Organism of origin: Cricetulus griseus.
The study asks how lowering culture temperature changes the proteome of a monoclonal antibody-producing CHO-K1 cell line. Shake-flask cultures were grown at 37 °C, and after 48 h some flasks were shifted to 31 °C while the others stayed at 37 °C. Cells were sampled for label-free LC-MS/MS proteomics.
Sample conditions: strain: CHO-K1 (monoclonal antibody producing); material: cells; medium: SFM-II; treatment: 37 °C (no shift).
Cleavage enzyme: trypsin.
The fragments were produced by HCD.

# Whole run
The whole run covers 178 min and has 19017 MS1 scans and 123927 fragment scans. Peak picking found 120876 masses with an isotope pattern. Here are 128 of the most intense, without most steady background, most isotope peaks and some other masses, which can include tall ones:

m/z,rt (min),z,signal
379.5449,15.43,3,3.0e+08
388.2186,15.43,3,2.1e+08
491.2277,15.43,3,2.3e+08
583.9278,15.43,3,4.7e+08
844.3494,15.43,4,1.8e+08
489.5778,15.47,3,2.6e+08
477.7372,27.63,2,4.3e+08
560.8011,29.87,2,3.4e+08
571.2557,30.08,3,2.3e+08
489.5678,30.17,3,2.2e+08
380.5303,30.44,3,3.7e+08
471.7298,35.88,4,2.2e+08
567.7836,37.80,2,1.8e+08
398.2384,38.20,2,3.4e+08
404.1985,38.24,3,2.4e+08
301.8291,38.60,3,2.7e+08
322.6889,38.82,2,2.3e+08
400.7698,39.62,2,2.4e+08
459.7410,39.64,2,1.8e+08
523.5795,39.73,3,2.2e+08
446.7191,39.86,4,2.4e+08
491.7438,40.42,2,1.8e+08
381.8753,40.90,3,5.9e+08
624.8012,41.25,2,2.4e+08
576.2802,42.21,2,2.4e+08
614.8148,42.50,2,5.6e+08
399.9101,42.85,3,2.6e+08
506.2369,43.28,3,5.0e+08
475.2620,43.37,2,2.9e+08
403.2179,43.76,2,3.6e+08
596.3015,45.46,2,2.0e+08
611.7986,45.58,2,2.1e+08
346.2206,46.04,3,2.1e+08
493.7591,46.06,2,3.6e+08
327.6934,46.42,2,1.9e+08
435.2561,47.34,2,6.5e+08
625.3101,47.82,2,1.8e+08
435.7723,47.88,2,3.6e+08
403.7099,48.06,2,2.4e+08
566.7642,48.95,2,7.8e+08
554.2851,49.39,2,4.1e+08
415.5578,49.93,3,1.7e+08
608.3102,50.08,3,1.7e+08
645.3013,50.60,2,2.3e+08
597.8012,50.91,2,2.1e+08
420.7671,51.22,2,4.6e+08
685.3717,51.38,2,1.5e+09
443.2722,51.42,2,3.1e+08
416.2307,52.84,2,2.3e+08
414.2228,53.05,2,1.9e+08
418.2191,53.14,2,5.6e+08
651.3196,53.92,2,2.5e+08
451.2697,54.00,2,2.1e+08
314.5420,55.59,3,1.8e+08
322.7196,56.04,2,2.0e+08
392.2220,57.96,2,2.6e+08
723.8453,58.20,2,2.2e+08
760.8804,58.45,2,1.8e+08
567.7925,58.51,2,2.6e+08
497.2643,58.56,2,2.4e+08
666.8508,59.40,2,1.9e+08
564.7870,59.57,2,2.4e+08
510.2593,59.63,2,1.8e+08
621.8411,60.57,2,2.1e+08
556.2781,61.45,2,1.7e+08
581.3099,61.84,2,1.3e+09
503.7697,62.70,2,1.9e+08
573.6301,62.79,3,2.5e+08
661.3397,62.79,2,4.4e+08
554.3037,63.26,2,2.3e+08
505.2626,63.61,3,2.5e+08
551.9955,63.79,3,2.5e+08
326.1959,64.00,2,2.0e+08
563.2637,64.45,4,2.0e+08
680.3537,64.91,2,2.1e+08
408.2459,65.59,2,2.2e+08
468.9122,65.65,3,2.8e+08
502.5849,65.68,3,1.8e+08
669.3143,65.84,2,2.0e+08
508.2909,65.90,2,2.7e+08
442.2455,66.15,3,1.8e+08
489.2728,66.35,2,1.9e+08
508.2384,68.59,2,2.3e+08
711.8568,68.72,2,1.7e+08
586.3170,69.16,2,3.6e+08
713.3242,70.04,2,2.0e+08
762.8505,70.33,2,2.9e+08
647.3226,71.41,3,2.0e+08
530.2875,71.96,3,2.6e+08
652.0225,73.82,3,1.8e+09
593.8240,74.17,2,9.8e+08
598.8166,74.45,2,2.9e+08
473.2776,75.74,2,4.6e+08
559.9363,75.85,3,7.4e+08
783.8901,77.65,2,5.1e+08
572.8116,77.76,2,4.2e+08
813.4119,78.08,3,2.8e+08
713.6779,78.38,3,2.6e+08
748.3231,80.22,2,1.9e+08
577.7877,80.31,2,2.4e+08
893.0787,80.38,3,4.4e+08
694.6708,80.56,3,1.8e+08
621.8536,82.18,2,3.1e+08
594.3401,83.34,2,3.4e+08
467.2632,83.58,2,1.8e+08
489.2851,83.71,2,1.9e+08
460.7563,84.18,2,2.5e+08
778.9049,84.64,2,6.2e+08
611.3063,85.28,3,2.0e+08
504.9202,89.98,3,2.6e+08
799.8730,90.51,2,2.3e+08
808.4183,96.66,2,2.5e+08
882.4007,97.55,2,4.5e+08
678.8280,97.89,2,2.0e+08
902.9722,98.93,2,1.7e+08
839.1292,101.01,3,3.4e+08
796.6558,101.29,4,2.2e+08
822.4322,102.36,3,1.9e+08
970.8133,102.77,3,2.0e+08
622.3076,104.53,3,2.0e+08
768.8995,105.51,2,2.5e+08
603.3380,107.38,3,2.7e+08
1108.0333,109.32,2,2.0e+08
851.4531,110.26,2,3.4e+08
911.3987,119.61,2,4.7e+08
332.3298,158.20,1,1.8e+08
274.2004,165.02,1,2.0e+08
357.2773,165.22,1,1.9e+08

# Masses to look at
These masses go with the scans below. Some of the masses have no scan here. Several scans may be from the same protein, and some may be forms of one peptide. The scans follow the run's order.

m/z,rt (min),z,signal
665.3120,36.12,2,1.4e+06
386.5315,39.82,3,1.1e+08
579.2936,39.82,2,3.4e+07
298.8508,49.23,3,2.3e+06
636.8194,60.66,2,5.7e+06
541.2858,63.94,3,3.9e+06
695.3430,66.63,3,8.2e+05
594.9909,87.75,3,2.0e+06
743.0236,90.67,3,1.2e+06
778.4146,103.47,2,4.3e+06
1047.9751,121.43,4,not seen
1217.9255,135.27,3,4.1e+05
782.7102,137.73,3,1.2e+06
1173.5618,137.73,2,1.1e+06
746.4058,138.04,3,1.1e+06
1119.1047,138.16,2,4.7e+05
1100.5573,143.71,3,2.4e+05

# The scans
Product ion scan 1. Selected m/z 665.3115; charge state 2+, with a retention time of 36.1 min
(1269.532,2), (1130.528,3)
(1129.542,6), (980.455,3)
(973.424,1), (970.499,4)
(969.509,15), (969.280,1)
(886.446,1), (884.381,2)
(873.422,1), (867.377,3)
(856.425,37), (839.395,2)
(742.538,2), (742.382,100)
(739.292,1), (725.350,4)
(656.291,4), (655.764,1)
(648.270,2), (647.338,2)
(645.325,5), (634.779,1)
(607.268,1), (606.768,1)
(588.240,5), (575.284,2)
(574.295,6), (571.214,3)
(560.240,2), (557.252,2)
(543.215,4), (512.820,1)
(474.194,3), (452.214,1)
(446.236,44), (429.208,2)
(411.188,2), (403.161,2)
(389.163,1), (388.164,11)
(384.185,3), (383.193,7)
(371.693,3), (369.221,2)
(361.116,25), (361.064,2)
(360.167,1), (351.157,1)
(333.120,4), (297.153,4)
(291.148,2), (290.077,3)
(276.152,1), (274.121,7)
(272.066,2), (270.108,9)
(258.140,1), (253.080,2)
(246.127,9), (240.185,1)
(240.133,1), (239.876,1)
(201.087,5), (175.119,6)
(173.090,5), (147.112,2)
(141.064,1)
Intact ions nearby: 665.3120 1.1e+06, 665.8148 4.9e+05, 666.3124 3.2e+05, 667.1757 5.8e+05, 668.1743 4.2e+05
Top candidate: AEC[Carbamidomethyl]LNPAQPSSR
Confidence: near certain, 99%
Source protein: Nidogen-1 (LOC100766031, A0A8C2LYQ4)
Ions assigned: [(173.090, "a2"), (175.119, "y1"), (201.087, "b2"), (246.127, "internal-C[Carbamidomethyl]L-CO"), (274.121, "internal-C[Carbamidomethyl]L"), (297.153, "internal-PAQ"), (333.120, "a3"), (361.116, "b3"), (371.693, "y7++"), (384.185, "internal-AQPS"), (388.164, "internal-C[Carbamidomethyl]LN"), (403.161, "internal-EC[Carbamidomethyl]L"), (429.208, "y4-NH3"), (446.236, "y4"), (474.194, "b4"), (571.214, "b5-NH3"), (574.295, "y5"), (588.240, "b5"), (645.325, "y6"), (725.350, "y7-NH3"), (742.382, "y7"), (839.395, "y8-NH3"), (856.425, "y8"), (867.377, "b8-NH3"), (884.381, "b8"), (969.509, "y9"), (1129.542, "y10")]

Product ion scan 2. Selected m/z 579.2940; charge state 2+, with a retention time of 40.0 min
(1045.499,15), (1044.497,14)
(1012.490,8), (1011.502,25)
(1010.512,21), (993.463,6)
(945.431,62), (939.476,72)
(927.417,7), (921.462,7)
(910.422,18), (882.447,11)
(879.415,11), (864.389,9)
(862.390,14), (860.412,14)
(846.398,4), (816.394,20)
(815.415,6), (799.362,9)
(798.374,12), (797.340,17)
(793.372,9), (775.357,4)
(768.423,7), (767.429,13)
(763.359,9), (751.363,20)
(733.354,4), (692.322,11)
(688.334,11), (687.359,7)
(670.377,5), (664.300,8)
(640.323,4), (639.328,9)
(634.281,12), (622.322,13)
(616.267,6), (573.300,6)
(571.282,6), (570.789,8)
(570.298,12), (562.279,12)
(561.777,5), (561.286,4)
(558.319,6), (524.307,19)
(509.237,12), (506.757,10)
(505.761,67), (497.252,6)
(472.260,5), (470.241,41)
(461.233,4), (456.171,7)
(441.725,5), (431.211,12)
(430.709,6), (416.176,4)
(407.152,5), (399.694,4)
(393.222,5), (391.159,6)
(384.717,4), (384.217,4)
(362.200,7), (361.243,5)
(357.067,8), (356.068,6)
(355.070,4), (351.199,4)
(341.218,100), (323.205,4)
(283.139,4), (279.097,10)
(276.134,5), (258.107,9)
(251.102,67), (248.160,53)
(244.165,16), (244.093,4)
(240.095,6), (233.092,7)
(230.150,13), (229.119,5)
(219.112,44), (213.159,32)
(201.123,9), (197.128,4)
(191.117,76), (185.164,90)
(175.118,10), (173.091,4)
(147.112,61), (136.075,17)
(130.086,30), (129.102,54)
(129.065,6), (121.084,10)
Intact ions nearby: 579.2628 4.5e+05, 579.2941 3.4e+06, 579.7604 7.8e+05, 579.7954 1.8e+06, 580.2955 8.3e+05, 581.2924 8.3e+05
Top candidate: FAGDKDYLTK
Confidence: near certain, 99%
Source protein: Protein S100-A10 (H671_1g3382, A0A061IKI0)
Ions assigned: [(129.065, "internal-AG"), (129.102, "y1-H2O"), (130.086, "y1-NH3"), (136.075, "Imm-Y"), (147.112, "y1"), (191.117, "a2"), (219.112, "b2"), (230.150, "y2-H2O"), (244.093, "internal-AGD"), (248.160, "y2"), (251.102, "internal-DY-CO"), (276.134, "b3"), (279.097, "internal-DY"), (361.243, "y3"), (384.217, "y6++"), (391.159, "b4"), (416.176, "internal-GDKD"), (461.233, "y8-H2O++"), (470.241, "y8++"), (497.252, "y9-NH3++"), (505.761, "y9++"), (524.307, "y4"), (616.267, "b6-H2O"), (634.281, "b6"), (639.328, "y5"), (767.429, "y6"), (797.340, "b7"), (882.447, "y7"), (910.422, "b8"), (921.462, "y8-H2O"), (939.476, "y8"), (993.463, "b9-H2O"), (1010.512, "y9")]
Probable second peptide in the scan: IVEQDTMPPK, 2+, precursor 579.30. Ions: b2 213.159, y2 244.165, y3 341.218, y4 472.260, y6 688.334, y7 816.394, y8 945.431, y9 1044.497

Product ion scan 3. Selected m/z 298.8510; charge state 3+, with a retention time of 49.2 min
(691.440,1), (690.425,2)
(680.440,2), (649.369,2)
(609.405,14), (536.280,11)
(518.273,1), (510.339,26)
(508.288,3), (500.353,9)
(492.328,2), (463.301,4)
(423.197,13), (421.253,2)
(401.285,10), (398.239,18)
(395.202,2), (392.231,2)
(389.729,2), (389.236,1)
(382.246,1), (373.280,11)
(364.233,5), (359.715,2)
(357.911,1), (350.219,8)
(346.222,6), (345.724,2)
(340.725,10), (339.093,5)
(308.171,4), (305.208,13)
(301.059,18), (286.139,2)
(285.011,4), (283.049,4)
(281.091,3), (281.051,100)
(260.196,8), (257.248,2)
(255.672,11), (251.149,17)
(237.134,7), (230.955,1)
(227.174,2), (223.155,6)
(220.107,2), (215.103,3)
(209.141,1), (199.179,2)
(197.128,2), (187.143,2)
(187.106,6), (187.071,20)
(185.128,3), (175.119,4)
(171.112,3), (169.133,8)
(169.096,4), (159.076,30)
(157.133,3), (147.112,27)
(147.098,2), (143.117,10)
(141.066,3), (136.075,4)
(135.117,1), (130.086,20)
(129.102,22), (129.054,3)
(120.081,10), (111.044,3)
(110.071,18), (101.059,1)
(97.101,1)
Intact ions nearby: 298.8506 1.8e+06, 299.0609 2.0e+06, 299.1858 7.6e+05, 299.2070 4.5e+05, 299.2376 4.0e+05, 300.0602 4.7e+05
Top candidate: VDAVHLLK
Confidence: near certain, 99%
Source protein: Copine-1 (LOC100756430, A0A9J7H1G1)
Ions assigned: [(110.071, "Imm-H"), (129.102, "y1-H2O"), (130.086, "y1-NH3"), (147.112, "y1"), (187.106, "a2"), (187.143, "y3++"), (215.103, "b2"), (255.672, "y4++"), (260.196, "y2"), (286.139, "b3"), (305.208, "y5++"), (308.171, "internal-AVH"), (340.725, "y6++"), (350.219, "internal-VHL"), (364.233, "internal-HLL"), (373.280, "y3"), (389.236, "y7-H2O++"), (389.729, "y7-NH3++"), (398.239, "y7++"), (421.253, "internal-AVHL"), (423.197, "internal-DAVH"), (463.301, "internal-VHLL"), (492.328, "y4-H2O"), (510.339, "y4"), (609.405, "y5"), (680.440, "y6")]

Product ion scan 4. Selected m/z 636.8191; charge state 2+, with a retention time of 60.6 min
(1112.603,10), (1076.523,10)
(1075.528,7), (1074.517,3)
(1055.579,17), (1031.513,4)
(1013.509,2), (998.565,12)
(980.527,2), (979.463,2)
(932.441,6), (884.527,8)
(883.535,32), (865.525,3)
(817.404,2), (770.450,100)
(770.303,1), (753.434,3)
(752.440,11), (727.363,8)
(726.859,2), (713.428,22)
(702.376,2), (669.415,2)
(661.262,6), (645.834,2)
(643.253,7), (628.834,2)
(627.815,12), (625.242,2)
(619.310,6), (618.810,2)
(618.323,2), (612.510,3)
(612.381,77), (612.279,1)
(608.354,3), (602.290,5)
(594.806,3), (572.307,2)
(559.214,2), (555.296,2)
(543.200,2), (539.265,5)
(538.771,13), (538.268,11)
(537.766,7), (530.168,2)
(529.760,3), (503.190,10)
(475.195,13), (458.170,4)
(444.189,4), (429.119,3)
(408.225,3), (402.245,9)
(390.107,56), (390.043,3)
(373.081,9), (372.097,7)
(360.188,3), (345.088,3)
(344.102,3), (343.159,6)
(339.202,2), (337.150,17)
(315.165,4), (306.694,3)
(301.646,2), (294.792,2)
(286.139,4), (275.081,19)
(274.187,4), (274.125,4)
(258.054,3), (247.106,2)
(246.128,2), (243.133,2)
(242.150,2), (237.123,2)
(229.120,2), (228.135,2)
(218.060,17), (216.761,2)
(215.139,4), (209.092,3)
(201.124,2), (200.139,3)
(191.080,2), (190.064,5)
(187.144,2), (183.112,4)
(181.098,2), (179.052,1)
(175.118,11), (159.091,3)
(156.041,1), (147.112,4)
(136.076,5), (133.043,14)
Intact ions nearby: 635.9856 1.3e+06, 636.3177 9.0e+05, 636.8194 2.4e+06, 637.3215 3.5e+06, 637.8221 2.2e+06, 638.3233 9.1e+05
Top candidate: C[Carbamidomethyl]GGDLGTPIQVR
Confidence: near certain, 99%
Source protein: Copine-1 (LOC100756430, A0A9J7H1G1)
Ions assigned: [(133.043, "a1"), (175.118, "y1"), (190.064, "a2"), (200.139, "internal-QV-CO"), (201.124, "internal-DL-CO"), (218.060, "b2"), (228.135, "internal-QV"), (229.120, "internal-DL"), (242.150, "internal-IQ"), (274.187, "y2"), (275.081, "b3"), (286.139, "internal-GDL"), (339.202, "internal-PIQ"), (343.159, "internal-GGDL"), (372.097, "b4-H2O"), (390.107, "b4"), (402.245, "y3"), (475.195, "a5"), (503.190, "b5"), (612.381, "y5"), (627.815, "prec-H2O++"), (643.253, "b7-H2O"), (661.262, "b7"), (713.428, "y6"), (752.440, "y7-H2O"), (770.450, "y7"), (865.525, "y8-H2O"), (883.535, "y8"), (998.565, "y9"), (1055.579, "y10"), (1112.603, "y11")]

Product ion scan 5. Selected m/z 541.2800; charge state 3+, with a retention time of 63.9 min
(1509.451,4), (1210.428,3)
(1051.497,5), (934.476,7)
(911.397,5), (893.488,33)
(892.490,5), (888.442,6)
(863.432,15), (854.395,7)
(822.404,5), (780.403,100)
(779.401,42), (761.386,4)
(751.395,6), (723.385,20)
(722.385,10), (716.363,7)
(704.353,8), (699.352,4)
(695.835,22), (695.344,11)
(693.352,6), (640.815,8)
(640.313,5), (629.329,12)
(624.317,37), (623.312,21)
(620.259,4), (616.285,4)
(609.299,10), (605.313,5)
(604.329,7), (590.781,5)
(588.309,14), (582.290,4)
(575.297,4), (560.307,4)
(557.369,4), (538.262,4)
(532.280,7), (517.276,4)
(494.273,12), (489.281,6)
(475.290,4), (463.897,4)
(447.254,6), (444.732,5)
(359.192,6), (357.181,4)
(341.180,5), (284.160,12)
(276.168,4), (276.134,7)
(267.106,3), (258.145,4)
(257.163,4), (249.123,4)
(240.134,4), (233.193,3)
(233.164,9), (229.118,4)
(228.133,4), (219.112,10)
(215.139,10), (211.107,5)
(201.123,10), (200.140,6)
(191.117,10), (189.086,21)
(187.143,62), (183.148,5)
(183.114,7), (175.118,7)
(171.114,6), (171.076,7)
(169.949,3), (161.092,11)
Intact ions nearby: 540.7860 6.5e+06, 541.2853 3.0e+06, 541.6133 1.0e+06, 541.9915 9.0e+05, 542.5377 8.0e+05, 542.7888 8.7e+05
Top candidate: TLQVEYHFETVQK
Confidence: near certain, 99%
Source protein: Copine-1 (LOC100756430, A0A9J7H1G1)
Ions assigned: [(187.143, "a2"), (215.139, "b2"), (257.163, "y2-H2O"), (258.145, "y2-NH3"), (444.732, "y7++"), (475.290, "y4"), (590.781, "y9++"), (604.329, "y5"), (616.285, "b10-NH3++"), (640.313, "y10++"), (640.815, "y10++ M+1"), (695.344, "y11-H2O++"), (695.835, "y11-NH3++"), (704.353, "y11++"), (716.363, "b6-H2O"), (751.395, "y6"), (854.395, "b7-NH3"), (888.442, "y7")]
Probable second peptide in the scan: TVHEAALNGVTFYAK, 3+, precursor 540.95. Ions: b2 201.123, b5 538.262, b6 609.299, y5 629.329, b7 722.385

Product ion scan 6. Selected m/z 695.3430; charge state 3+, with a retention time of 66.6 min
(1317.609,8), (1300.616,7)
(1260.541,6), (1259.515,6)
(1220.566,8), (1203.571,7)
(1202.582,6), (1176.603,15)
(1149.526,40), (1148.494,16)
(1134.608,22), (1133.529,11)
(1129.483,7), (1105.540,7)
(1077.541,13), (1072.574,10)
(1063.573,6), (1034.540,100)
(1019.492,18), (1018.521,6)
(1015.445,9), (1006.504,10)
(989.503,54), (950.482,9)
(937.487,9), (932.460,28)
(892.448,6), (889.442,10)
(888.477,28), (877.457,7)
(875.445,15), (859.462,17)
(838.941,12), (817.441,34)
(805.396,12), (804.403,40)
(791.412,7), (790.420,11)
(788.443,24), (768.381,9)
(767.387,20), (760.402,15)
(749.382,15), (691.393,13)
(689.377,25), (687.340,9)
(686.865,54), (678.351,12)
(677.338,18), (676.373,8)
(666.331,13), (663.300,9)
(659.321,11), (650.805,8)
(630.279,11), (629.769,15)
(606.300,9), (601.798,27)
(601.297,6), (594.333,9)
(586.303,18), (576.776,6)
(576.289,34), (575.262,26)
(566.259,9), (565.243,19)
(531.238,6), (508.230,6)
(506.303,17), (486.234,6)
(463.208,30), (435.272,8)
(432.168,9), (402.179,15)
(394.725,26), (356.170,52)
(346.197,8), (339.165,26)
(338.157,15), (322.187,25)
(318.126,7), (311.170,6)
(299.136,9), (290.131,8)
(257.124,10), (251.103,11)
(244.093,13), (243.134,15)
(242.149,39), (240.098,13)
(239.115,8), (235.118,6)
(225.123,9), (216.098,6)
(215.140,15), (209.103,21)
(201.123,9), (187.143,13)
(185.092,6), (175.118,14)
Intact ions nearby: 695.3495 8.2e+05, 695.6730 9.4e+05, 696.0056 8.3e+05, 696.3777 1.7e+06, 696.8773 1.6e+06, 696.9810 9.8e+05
Top candidate: AHILAC[Carbamidomethyl]TPSNSGADLLC[Carbamidomethyl]QR
Confidence: very likely, 90%
Source protein: RNA helicase (Mov10, A0A8C2LZL3)
Ions assigned: [(175.118, "y1"), (209.103, "b2"), (216.098, "internal-SGA"), (244.093, "internal-GAD"), (299.136, "internal-PSN"), (322.187, "b3"), (402.179, "internal-LC[Carbamidomethyl]Q"), (435.272, "b4"), (463.208, "y3"), (506.303, "b5"), (576.289, "y4"), (576.776, "b11++"), (650.805, "y12-NH3++"), (659.321, "y12++"), (666.331, "b6"), (689.377, "y5"), (749.382, "b7-H2O"), (767.387, "b7"), (804.403, "y6"), (875.445, "y7"), (932.460, "y8"), (1019.492, "y9"), (1133.529, "y10"), (1220.566, "y11"), (1317.609, "y12")]

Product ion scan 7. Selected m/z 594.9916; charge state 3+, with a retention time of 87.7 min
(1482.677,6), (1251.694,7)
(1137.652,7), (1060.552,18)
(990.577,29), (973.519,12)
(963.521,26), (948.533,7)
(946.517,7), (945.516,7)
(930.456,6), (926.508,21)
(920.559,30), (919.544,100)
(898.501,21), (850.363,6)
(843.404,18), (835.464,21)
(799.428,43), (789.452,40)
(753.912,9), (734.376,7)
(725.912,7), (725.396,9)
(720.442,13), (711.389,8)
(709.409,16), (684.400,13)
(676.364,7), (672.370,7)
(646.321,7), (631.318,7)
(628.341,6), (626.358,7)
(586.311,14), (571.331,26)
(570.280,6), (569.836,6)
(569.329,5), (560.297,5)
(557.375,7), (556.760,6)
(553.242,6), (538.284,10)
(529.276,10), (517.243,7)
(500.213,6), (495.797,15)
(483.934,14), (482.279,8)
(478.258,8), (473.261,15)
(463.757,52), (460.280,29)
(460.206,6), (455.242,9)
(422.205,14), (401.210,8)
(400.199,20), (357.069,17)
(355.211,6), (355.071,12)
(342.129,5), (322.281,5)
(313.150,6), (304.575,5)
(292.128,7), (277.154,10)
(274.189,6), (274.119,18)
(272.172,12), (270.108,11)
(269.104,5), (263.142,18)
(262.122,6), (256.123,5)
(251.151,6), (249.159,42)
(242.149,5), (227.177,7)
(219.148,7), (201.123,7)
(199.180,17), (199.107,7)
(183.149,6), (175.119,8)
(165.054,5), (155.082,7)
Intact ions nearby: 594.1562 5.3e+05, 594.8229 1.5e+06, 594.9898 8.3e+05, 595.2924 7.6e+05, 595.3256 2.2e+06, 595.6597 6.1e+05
Top candidate: LYGPTNFAPIINHVAR
Confidence: near certain, 99%
Source protein: Copine-1 (LOC100756430, A0A9J7H1G1)
Ions assigned: [(175.119, "y1"), (249.159, "a2"), (277.154, "b2"), (313.150, "internal-PTN"), (355.211, "y6++"), (460.280, "y8++"), (482.279, "y4"), (483.934, "y13+++"), (495.797, "y9++"), (569.329, "y10++"), (569.836, "y10++ M+1"), (626.358, "y11++"), (646.321, "b6"), (709.409, "y6"), (725.396, "y13++"), (753.912, "y14++"), (919.544, "y8"), (990.577, "y9"), (1137.652, "y10"), (1251.694, "y11")]

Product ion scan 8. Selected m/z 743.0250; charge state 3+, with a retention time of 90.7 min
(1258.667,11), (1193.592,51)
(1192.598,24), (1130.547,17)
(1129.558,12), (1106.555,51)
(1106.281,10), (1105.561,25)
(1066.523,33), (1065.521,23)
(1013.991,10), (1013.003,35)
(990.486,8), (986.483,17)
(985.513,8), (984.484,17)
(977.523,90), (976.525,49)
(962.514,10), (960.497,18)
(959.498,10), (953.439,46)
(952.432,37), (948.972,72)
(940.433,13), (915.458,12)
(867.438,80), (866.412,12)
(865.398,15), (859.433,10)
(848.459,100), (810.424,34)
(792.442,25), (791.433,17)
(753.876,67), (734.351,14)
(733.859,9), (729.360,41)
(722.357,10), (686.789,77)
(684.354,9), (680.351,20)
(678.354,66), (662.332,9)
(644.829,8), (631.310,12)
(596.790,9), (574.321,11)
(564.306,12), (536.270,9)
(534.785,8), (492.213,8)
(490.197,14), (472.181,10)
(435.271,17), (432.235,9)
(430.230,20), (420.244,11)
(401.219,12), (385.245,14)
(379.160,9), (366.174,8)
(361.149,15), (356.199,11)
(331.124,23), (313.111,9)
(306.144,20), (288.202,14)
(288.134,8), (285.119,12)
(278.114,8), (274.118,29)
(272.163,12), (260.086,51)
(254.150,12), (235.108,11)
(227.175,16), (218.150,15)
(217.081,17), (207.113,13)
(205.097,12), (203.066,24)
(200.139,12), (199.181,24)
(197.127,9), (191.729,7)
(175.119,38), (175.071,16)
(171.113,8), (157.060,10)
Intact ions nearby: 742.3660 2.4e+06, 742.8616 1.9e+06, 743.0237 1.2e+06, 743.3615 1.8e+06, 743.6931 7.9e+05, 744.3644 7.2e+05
Top candidate: SDGAYNIFANDRESIENLAK
Confidence: near certain, 99%
Source protein: Nidogen-1 (LOC100766031, A0A8C2LYQ4)
Ions assigned: [(175.071, "a2"), (200.139, "y2-H2O"), (203.066, "b2"), (218.150, "y2"), (260.086, "b3"), (313.111, "b4-H2O"), (331.124, "b4"), (574.321, "y5"), (644.829, "y11++"), (680.351, "y12++"), (753.876, "y13++"), (810.424, "y14++"), (867.438, "y15++"), (948.972, "y16++"), (984.484, "y17++"), (1013.003, "y18++")]
Probable second peptide in the scan: GSFSEQGINEFLR, 2+, precursor 742.36. Ions: y1 175.119, y2 288.202, b4 379.160, y3 435.271, y5 678.354, y7 848.459, y8 976.525, y9 1105.561, y10 1192.598

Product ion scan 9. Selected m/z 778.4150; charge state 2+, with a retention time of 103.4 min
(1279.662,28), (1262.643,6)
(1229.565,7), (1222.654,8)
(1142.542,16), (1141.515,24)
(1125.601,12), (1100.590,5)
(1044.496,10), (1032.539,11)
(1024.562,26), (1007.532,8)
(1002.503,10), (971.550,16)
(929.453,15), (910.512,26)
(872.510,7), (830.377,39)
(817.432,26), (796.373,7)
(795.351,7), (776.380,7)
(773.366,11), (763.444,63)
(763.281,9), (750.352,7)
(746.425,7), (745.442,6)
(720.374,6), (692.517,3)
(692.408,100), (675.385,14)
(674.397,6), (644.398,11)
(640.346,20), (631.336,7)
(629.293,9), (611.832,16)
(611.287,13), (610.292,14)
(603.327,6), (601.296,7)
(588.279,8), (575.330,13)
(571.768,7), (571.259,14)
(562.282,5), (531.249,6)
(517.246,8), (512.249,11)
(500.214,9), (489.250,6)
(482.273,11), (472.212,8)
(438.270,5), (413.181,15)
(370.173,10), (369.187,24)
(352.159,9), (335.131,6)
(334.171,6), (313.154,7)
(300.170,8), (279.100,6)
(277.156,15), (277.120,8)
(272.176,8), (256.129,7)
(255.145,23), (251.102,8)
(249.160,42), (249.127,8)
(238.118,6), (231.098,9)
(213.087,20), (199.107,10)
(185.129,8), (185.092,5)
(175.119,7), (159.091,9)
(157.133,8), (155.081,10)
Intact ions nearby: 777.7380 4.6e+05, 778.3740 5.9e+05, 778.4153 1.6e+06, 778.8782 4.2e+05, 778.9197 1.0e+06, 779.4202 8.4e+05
Compared with scan 7, this peptide measures about 227.14 Da lighter. Shared peaks include scan 7's b2. Moved by the same mass: scan 7's y4 to 255.145 (y2 here), y6 to 482.273 (y4 here), y8 to 692.408 (y6 here), y9 to 763.444 (y7 here), y10 to 910.512 (y8 here).
Top candidate: LYGPTNFAPIINHV
Confidence: near certain, 99%
Source protein: Copine-1 (LOC100756430, A0A9J7H1G1)
Ions assigned: [(155.081, "internal-GP"), (199.107, "internal-PT"), (238.118, "internal-GPT-H2O"), (249.160, "a2"), (255.145, "y2"), (256.129, "internal-GPT"), (277.156, "b2"), (334.171, "b3"), (352.159, "y3-NH3"), (369.187, "y3"), (370.173, "internal-GPTN"), (438.270, "internal-PIIN"), (482.273, "y4"), (575.330, "internal-PIINH"), (603.327, "y11-NH3++"), (611.832, "y11++"), (629.293, "b6-NH3"), (631.336, "y12-H2O++"), (640.346, "y12++"), (675.385, "y6-NH3"), (692.408, "y6"), (746.425, "y7-NH3"), (763.444, "y7"), (910.512, "y8"), (1007.532, "y9-NH3"), (1024.562, "y9"), (1125.601, "y10"), (1222.654, "y11"), (1262.643, "y12-NH3"), (1279.662, "y12")]

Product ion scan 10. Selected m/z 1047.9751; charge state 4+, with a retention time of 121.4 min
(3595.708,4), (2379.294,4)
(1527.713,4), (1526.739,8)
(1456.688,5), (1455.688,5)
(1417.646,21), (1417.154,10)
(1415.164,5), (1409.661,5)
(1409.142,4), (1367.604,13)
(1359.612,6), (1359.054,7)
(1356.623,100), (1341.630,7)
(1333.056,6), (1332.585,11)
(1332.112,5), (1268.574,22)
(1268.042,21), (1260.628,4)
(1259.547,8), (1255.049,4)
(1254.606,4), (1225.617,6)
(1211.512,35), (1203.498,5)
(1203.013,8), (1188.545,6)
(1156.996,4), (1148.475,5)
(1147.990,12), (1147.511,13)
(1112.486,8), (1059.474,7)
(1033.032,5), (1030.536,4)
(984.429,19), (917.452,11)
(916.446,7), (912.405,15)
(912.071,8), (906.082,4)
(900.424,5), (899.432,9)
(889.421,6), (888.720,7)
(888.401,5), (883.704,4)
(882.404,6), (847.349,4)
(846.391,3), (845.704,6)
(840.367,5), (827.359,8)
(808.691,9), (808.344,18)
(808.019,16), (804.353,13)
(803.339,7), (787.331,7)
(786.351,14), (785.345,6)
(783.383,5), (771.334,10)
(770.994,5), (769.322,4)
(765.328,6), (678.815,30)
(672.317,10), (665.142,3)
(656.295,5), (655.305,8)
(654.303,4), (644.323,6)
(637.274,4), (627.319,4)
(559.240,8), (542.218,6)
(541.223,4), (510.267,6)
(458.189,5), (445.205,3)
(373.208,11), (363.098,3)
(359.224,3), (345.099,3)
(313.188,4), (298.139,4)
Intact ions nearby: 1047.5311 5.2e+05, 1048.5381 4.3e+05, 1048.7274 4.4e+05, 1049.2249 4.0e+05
Top candidate: C[Carbamidomethyl]SDYDSDGSHDLIGTFHTTLAQLQAVPAEFEC[Carbamidomethyl]IHPEK
Confidence: very likely, 90%
Source protein: Copine-1 (LOC100756430, A0A9J7H1G1)
Ions assigned: [(298.139, "internal-PAE"), (313.188, "internal-LAQ"), (363.098, "b3"), (373.208, "y3"), (445.205, "internal-PAEF"), (510.267, "y4"), (678.815, "y11++"), (765.328, "b21+++"), (783.383, "y6"), (808.019, "b22+++"), (845.704, "b23+++"), (888.401, "b24+++"), (912.071, "b25+++"), (912.405, "b25+++ M+1"), (1059.474, "y8"), (1188.545, "y9"), (1203.013, "b22-NH3++"), (1211.512, "b22++"), (1259.547, "b23-NH3++"), (1268.042, "b23++"), (1356.623, "y11"), (1367.604, "b25++"), (1417.154, "b26++"), (1417.646, "b26++ M+1"), (1455.688, "y12"), (1456.688, "y12 M+1"), (1526.739, "y13")]

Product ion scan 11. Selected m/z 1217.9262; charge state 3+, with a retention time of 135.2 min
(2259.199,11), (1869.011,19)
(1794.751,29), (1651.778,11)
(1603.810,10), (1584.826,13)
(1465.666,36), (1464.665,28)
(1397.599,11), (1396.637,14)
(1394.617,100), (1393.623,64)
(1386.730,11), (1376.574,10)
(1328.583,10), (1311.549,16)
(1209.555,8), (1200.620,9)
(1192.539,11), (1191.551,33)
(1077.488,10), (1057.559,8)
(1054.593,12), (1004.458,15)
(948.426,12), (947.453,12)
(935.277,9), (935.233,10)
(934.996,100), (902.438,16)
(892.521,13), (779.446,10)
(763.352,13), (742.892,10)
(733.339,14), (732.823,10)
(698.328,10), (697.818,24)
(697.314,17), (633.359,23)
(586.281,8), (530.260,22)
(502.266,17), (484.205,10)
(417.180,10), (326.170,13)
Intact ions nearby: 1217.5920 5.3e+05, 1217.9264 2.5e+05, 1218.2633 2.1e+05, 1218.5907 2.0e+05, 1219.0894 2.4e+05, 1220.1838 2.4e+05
Top candidate: GFPEVPFQPTSVVVVTWESVAPYEGPSGSSAQEGK at M+2
Confidence: toss-up, 60%
Other contenders: another sequence or form [toss-up, 40%]
Source protein: Nidogen-1 (LOC100766031, A0A8C2LYQ4), if the peptide is right
Ions assigned: [(326.170, "internal-PEV"), (417.180, "y9-NH3++"), (502.266, "a5"), (530.260, "b5"), (697.314, "y14++"), (697.818, "y14++ M+1"), (732.823, "y15++"), (763.352, "y8"), (902.438, "b8"), (947.453, "y10"), (1004.458, "y11"), (1376.574, "y14-NH3"), (1393.623, "y14"), (1394.617, "y14 M+1"), (1464.665, "y15"), (1465.666, "y15 M+1")]

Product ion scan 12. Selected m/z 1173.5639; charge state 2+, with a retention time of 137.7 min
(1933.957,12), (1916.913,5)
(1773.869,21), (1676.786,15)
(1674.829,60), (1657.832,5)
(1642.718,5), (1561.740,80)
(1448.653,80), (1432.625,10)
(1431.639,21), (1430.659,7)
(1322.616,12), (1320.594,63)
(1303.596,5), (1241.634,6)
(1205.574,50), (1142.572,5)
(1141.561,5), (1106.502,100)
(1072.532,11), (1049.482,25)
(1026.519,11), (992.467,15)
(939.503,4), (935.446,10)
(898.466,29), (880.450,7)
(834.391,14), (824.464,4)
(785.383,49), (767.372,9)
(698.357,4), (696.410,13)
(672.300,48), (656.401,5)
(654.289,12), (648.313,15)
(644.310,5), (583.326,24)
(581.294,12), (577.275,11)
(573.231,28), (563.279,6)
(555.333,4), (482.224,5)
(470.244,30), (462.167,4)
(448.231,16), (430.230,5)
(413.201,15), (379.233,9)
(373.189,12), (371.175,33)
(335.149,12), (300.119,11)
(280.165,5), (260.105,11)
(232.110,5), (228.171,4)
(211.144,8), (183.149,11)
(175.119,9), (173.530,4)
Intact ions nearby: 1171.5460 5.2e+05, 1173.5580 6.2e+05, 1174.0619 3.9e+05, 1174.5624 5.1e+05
Top candidate: SDPLC[Carbamidomethyl]VLLQDVGGGTWAELC[Carbamidomethyl]R
Confidence: near certain, 99%
Source protein: Copine-1 (LOC100756430, A0A9J7H1G1)
Ions assigned: [(175.119, "y1"), (183.149, "internal-PL-CO"), (211.144, "internal-PL"), (232.110, "internal-C[Carbamidomethyl]V-CO"), (260.105, "internal-C[Carbamidomethyl]V"), (300.119, "b3"), (335.149, "y2"), (371.175, "internal-PLC[Carbamidomethyl]"), (373.189, "internal-LC[Carbamidomethyl]V"), (413.201, "b4"), (448.231, "y3"), (470.244, "internal-PLC[Carbamidomethyl]V"), (573.231, "b5"), (577.275, "y4"), (583.326, "internal-PLC[Carbamidomethyl]VL"), (644.310, "a6"), (648.313, "y5"), (654.289, "b6-H2O"), (672.300, "b6"), (696.410, "internal-PLC[Carbamidomethyl]VLL"), (767.372, "b7-H2O"), (785.383, "b7"), (834.391, "y6"), (880.450, "b8-H2O"), (898.466, "b8"), (935.446, "y7"), (992.467, "y8"), (1026.519, "b9"), (1049.482, "y9"), (1072.532, "y19++"), (1106.502, "y10"), (1141.561, "b10"), (1142.572, "b10 M+1"), (1205.574, "y11"), (1320.594, "y12"), (1430.659, "y13-H2O"), (1431.639, "y13-NH3"), (1448.653, "y13"), (1561.740, "y14"), (1674.829, "y15"), (1773.869, "y16"), (1916.913, "y17-NH3")]

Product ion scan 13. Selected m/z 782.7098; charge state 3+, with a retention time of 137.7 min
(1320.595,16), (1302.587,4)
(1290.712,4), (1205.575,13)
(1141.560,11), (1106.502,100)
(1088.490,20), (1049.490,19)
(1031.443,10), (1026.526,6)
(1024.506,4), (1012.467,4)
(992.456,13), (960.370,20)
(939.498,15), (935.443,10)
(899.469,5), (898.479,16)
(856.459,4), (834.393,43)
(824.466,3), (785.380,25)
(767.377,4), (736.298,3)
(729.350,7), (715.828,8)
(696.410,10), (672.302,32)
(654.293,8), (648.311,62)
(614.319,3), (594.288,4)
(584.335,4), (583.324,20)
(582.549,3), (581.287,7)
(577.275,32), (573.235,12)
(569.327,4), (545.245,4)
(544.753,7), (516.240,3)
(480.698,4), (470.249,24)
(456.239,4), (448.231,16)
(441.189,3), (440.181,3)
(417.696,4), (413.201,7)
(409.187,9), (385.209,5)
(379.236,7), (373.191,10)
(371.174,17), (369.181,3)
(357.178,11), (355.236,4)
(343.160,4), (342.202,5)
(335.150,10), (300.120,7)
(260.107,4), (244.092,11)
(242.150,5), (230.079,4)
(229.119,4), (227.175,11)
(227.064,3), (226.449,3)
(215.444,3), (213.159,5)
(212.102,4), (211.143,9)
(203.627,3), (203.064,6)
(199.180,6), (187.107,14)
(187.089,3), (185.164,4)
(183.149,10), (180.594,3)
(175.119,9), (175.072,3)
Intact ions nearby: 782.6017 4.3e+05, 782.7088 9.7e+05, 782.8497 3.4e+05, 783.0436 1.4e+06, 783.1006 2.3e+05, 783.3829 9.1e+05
Same neutral mass as scan 12, at another charge and at about the same time. Recurring here: scan 12's y5, y6, y7, y8, y9, y10, y11 and y12.
Top candidate: SDPLC[Carbamidomethyl]VLLQDVGGGTWAELC[Carbamidomethyl]R
Confidence: near certain, 99%
Source protein: Copine-1 (LOC100756430, A0A9J7H1G1)
Ions assigned: [(175.072, "a2"), (175.119, "y1"), (183.149, "internal-PL-CO"), (185.164, "internal-VL-CO"), (199.180, "internal-LL-CO"), (203.064, "b2"), (211.143, "internal-PL"), (213.159, "internal-VL"), (227.175, "internal-LL"), (242.150, "internal-LQ"), (244.092, "internal-QD"), (260.107, "internal-C[Carbamidomethyl]V"), (300.120, "b3"), (335.150, "y2"), (343.160, "internal-QDV"), (355.236, "internal-LLQ"), (357.178, "internal-LQD"), (371.174, "internal-PLC[Carbamidomethyl]"), (373.191, "internal-LC[Carbamidomethyl]V"), (385.209, "a4"), (409.187, "y6-NH3++"), (413.201, "b4"), (417.696, "y6++"), (448.231, "y3"), (516.240, "y9-H2O++"), (544.753, "y10-H2O++"), (545.245, "y10-NH3++"), (573.235, "b5"), (577.275, "y4"), (583.324, "internal-PLC[Carbamidomethyl]VL"), (594.288, "y11-H2O++"), (648.311, "y5"), (654.293, "b6-H2O"), (672.302, "b6"), (696.410, "internal-PLC[Carbamidomethyl]VLL"), (715.828, "y13-H2O++"), (767.377, "b7-H2O"), (785.380, "b7"), (834.393, "y6"), (898.479, "b8"), (935.443, "y7"), (992.456, "y8"), (1026.526, "b9"), (1049.490, "y9"), (1088.490, "y10-H2O"), (1106.502, "y10"), (1141.560, "b10"), (1205.575, "y11"), (1302.587, "y12-H2O"), (1320.595, "y12")]

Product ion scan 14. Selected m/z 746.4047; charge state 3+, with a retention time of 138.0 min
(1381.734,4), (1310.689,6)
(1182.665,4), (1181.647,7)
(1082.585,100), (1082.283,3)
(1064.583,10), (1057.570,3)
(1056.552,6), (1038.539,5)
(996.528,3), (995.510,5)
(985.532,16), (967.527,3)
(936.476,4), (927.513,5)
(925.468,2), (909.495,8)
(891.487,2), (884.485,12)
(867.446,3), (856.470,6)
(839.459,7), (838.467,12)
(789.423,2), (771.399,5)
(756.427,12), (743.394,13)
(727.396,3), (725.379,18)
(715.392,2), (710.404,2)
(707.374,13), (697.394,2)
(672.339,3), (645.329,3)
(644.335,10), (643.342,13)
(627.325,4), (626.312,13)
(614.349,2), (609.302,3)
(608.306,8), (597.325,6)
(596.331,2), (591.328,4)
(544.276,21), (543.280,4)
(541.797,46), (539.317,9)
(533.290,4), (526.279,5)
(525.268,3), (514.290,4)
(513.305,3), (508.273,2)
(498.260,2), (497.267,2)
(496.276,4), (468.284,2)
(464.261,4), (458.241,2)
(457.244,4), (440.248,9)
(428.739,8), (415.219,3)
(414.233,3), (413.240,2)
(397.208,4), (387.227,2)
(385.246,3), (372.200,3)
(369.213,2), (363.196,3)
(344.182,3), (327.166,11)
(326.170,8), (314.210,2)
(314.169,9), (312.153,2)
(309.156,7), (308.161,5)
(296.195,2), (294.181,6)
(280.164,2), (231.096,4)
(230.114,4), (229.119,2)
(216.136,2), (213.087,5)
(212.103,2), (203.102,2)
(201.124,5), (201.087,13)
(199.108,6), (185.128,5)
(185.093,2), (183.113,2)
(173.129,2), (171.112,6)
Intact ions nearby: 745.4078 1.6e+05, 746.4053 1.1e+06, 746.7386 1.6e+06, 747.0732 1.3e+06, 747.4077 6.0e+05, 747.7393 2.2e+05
Top candidate: ETLAQTVLAEVPTQLVSYFK
Confidence: near certain, 99%
Source protein: Copine-1 (LOC100756430, A0A9J7H1G1)
Ions assigned: [(171.112, "internal-PT-CO"), (173.129, "internal-TV-CO"), (183.113, "internal-TV-H2O"), (185.128, "internal-LA"), (199.108, "internal-PT"), (201.087, "internal-AE"), (201.124, "internal-TV"), (203.102, "a2"), (212.103, "internal-QT-H2O"), (213.087, "b2-H2O"), (229.119, "internal-EV"), (230.114, "internal-QT"), (231.096, "b2"), (294.181, "y2"), (309.156, "internal-PTQ-H2O"), (314.169, "internal-LAE"), (326.170, "b3-H2O"), (327.166, "internal-PTQ"), (344.182, "b3"), (385.246, "internal-TVLA"), (397.208, "b4-H2O"), (413.240, "internal-VLAE"), (414.233, "internal-TLAQ"), (415.219, "b4"), (440.248, "internal-PTQL"), (457.244, "y3"), (525.268, "b5-H2O"), (533.290, "y9-NH3++"), (539.317, "internal-PTQLV"), (541.797, "y9++"), (543.280, "b5"), (544.276, "y4"), (591.328, "y10++"), (626.312, "b6-H2O"), (643.342, "y5"), (715.392, "a7"), (725.379, "b7-H2O"), (743.394, "b7"), (756.427, "y6"), (838.467, "b8-H2O"), (839.459, "b8-NH3"), (856.470, "b8"), (867.446, "y7-NH3"), (884.485, "y7"), (909.495, "b9-H2O"), (927.513, "b9"), (967.527, "y8-H2O"), (985.532, "y8"), (1038.539, "b10-H2O"), (1056.552, "b10"), (1064.583, "y9-H2O"), (1082.585, "y9"), (1181.647, "y10"), (1310.689, "y11"), (1381.734, "y12")]

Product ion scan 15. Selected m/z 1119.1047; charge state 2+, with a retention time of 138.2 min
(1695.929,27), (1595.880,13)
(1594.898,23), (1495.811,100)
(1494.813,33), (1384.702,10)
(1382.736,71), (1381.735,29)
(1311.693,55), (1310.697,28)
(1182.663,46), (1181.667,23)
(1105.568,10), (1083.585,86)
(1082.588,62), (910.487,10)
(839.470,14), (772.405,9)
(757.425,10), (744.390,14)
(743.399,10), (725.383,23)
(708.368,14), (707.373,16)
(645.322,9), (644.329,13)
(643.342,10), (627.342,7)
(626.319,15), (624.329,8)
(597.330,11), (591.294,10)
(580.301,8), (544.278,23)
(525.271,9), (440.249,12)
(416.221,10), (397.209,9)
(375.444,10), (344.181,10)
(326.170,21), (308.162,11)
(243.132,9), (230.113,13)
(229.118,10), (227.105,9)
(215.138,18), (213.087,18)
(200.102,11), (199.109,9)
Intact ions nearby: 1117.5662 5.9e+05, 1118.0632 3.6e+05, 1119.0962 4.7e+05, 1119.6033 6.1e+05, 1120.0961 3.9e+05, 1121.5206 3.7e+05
The same neutral mass as scan 14, at another charge and at about the same time. Recurring here: that scan's b3, b7, y4, y5, y9, y10, y11 and y12.
Top candidate: ETLAQTVLAEVPTQLVSYFK
Confidence: very likely, 90%
Source protein: Copine-1 (LOC100756430, A0A9J7H1G1)
Ions assigned: [(213.087, "b2-H2O"), (326.170, "b3-H2O"), (344.181, "b3"), (397.209, "b4-H2O"), (440.249, "internal-PTQL"), (525.271, "b5-H2O"), (544.278, "y4"), (626.319, "b6-H2O"), (643.342, "y5"), (644.329, "b6"), (725.383, "b7-H2O"), (743.399, "b7"), (839.470, "y15-NH3++"), (910.487, "b9-NH3"), (1082.588, "y9"), (1181.667, "y10"), (1310.697, "y11"), (1381.735, "y12"), (1494.813, "y13"), (1594.898, "b15")]

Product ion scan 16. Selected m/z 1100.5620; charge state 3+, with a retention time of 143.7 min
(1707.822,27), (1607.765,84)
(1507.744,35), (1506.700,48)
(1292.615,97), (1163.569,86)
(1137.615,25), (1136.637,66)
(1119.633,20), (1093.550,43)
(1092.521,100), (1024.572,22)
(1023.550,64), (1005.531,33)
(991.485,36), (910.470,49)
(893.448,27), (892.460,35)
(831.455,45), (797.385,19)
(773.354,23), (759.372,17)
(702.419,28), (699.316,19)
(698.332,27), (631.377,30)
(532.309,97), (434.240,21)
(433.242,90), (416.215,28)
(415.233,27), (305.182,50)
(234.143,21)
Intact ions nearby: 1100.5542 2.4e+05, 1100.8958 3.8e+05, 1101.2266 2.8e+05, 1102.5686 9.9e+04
Top candidate: TASQYFVLLILTDGAVTDVEATC[Carbamidomethyl]EAVVQASK
Confidence: near certain, 99%
Source protein: Copine-1 (LOC100756430, A0A9J7H1G1)
Ions assigned: [(234.143, "y2"), (305.182, "y3"), (415.233, "y4-H2O"), (416.215, "y4-NH3"), (433.242, "y4"), (532.309, "y5"), (631.377, "y6"), (702.419, "y7"), (797.385, "b7"), (831.455, "y8"), (892.460, "b8-H2O"), (893.448, "b8-NH3"), (910.470, "b8"), (991.485, "y9"), (1005.531, "b9-H2O"), (1023.550, "b9"), (1092.521, "y10"), (1136.637, "b10"), (1163.569, "y11"), (1292.615, "y12"), (1506.700, "y14"), (1607.765, "y15")]

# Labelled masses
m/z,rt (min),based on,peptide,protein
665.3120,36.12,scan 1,AEC[Carbamidomethyl]LNPAQPSSR,Nidogen-1 (A0A8C2LYQ4)
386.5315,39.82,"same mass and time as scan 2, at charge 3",FAGDKDYLTK,Protein S100-A10 (A0A061IKI0)
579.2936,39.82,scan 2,FAGDKDYLTK,Protein S100-A10 (A0A061IKI0)
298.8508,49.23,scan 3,VDAVHLLK,Copine-1 (A0A9J7H1G1)
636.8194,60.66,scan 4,C[Carbamidomethyl]GGDLGTPIQVR,Copine-1 (A0A9J7H1G1)
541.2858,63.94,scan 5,TLQVEYHFETVQK,Copine-1 (A0A9J7H1G1)
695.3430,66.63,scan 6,AHILAC[Carbamidomethyl]TPSNSGADLLC[Carbamidomethyl]QR,Mov10
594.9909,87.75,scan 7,LYGPTNFAPIINHVAR,Copine-1 (A0A9J7H1G1)
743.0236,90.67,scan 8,SDGAYNIFANDRESIENLAK,Nidogen-1 (A0A8C2LYQ4)
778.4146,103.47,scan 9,LYGPTNFAPIINHV,Copine-1 (A0A9J7H1G1)
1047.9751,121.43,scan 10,C[Carbamidomethyl]SDYDSDGSHDLIGTFHTTLAQLQAVPAEFEC[Carbamidomethyl]IHPEK,Copine-1 (A0A9J7H1G1)
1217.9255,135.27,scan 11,GFPEVPFQPTSVVVVTWESVAPYEGPSGSSAQEGK at M+2 (uncertain),"Nidogen-1 (A0A8C2LYQ4), if the peptide is right"
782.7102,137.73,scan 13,SDPLC[Carbamidomethyl]VLLQDVGGGTWAELC[Carbamidomethyl]R,Copine-1 (A0A9J7H1G1)
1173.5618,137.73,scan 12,SDPLC[Carbamidomethyl]VLLQDVGGGTWAELC[Carbamidomethyl]R,Copine-1 (A0A9J7H1G1)
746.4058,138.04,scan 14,ETLAQTVLAEVPTQLVSYFK,Copine-1 (A0A9J7H1G1)
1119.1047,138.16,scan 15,ETLAQTVLAEVPTQLVSYFK,Copine-1 (A0A9J7H1G1)
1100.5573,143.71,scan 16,TASQYFVLLILTDGAVTDVEATC[Carbamidomethyl]EAVVQASK,Copine-1 (A0A9J7H1G1)

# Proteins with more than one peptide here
- Scans 1 and 8: 2 peptides of Nidogen-1 (LOC100766031, A0A8C2LYQ4). These scans cover residues 232-251 and 1132-1143 of its 1246 residues. Scan 11 may belong here too.
- Scans 3, 4, 5, 7, 9, 10, 12, 13, 14, 15 and 16: 9 peptides of Copine-1 (LOC100756430, A0A9J7H1G1). These scans cover residues 329-336, 952-972, 987-999, 1126-1174, 1311-1326, 1336-1366 and 1421-1440 of its 1463 residues.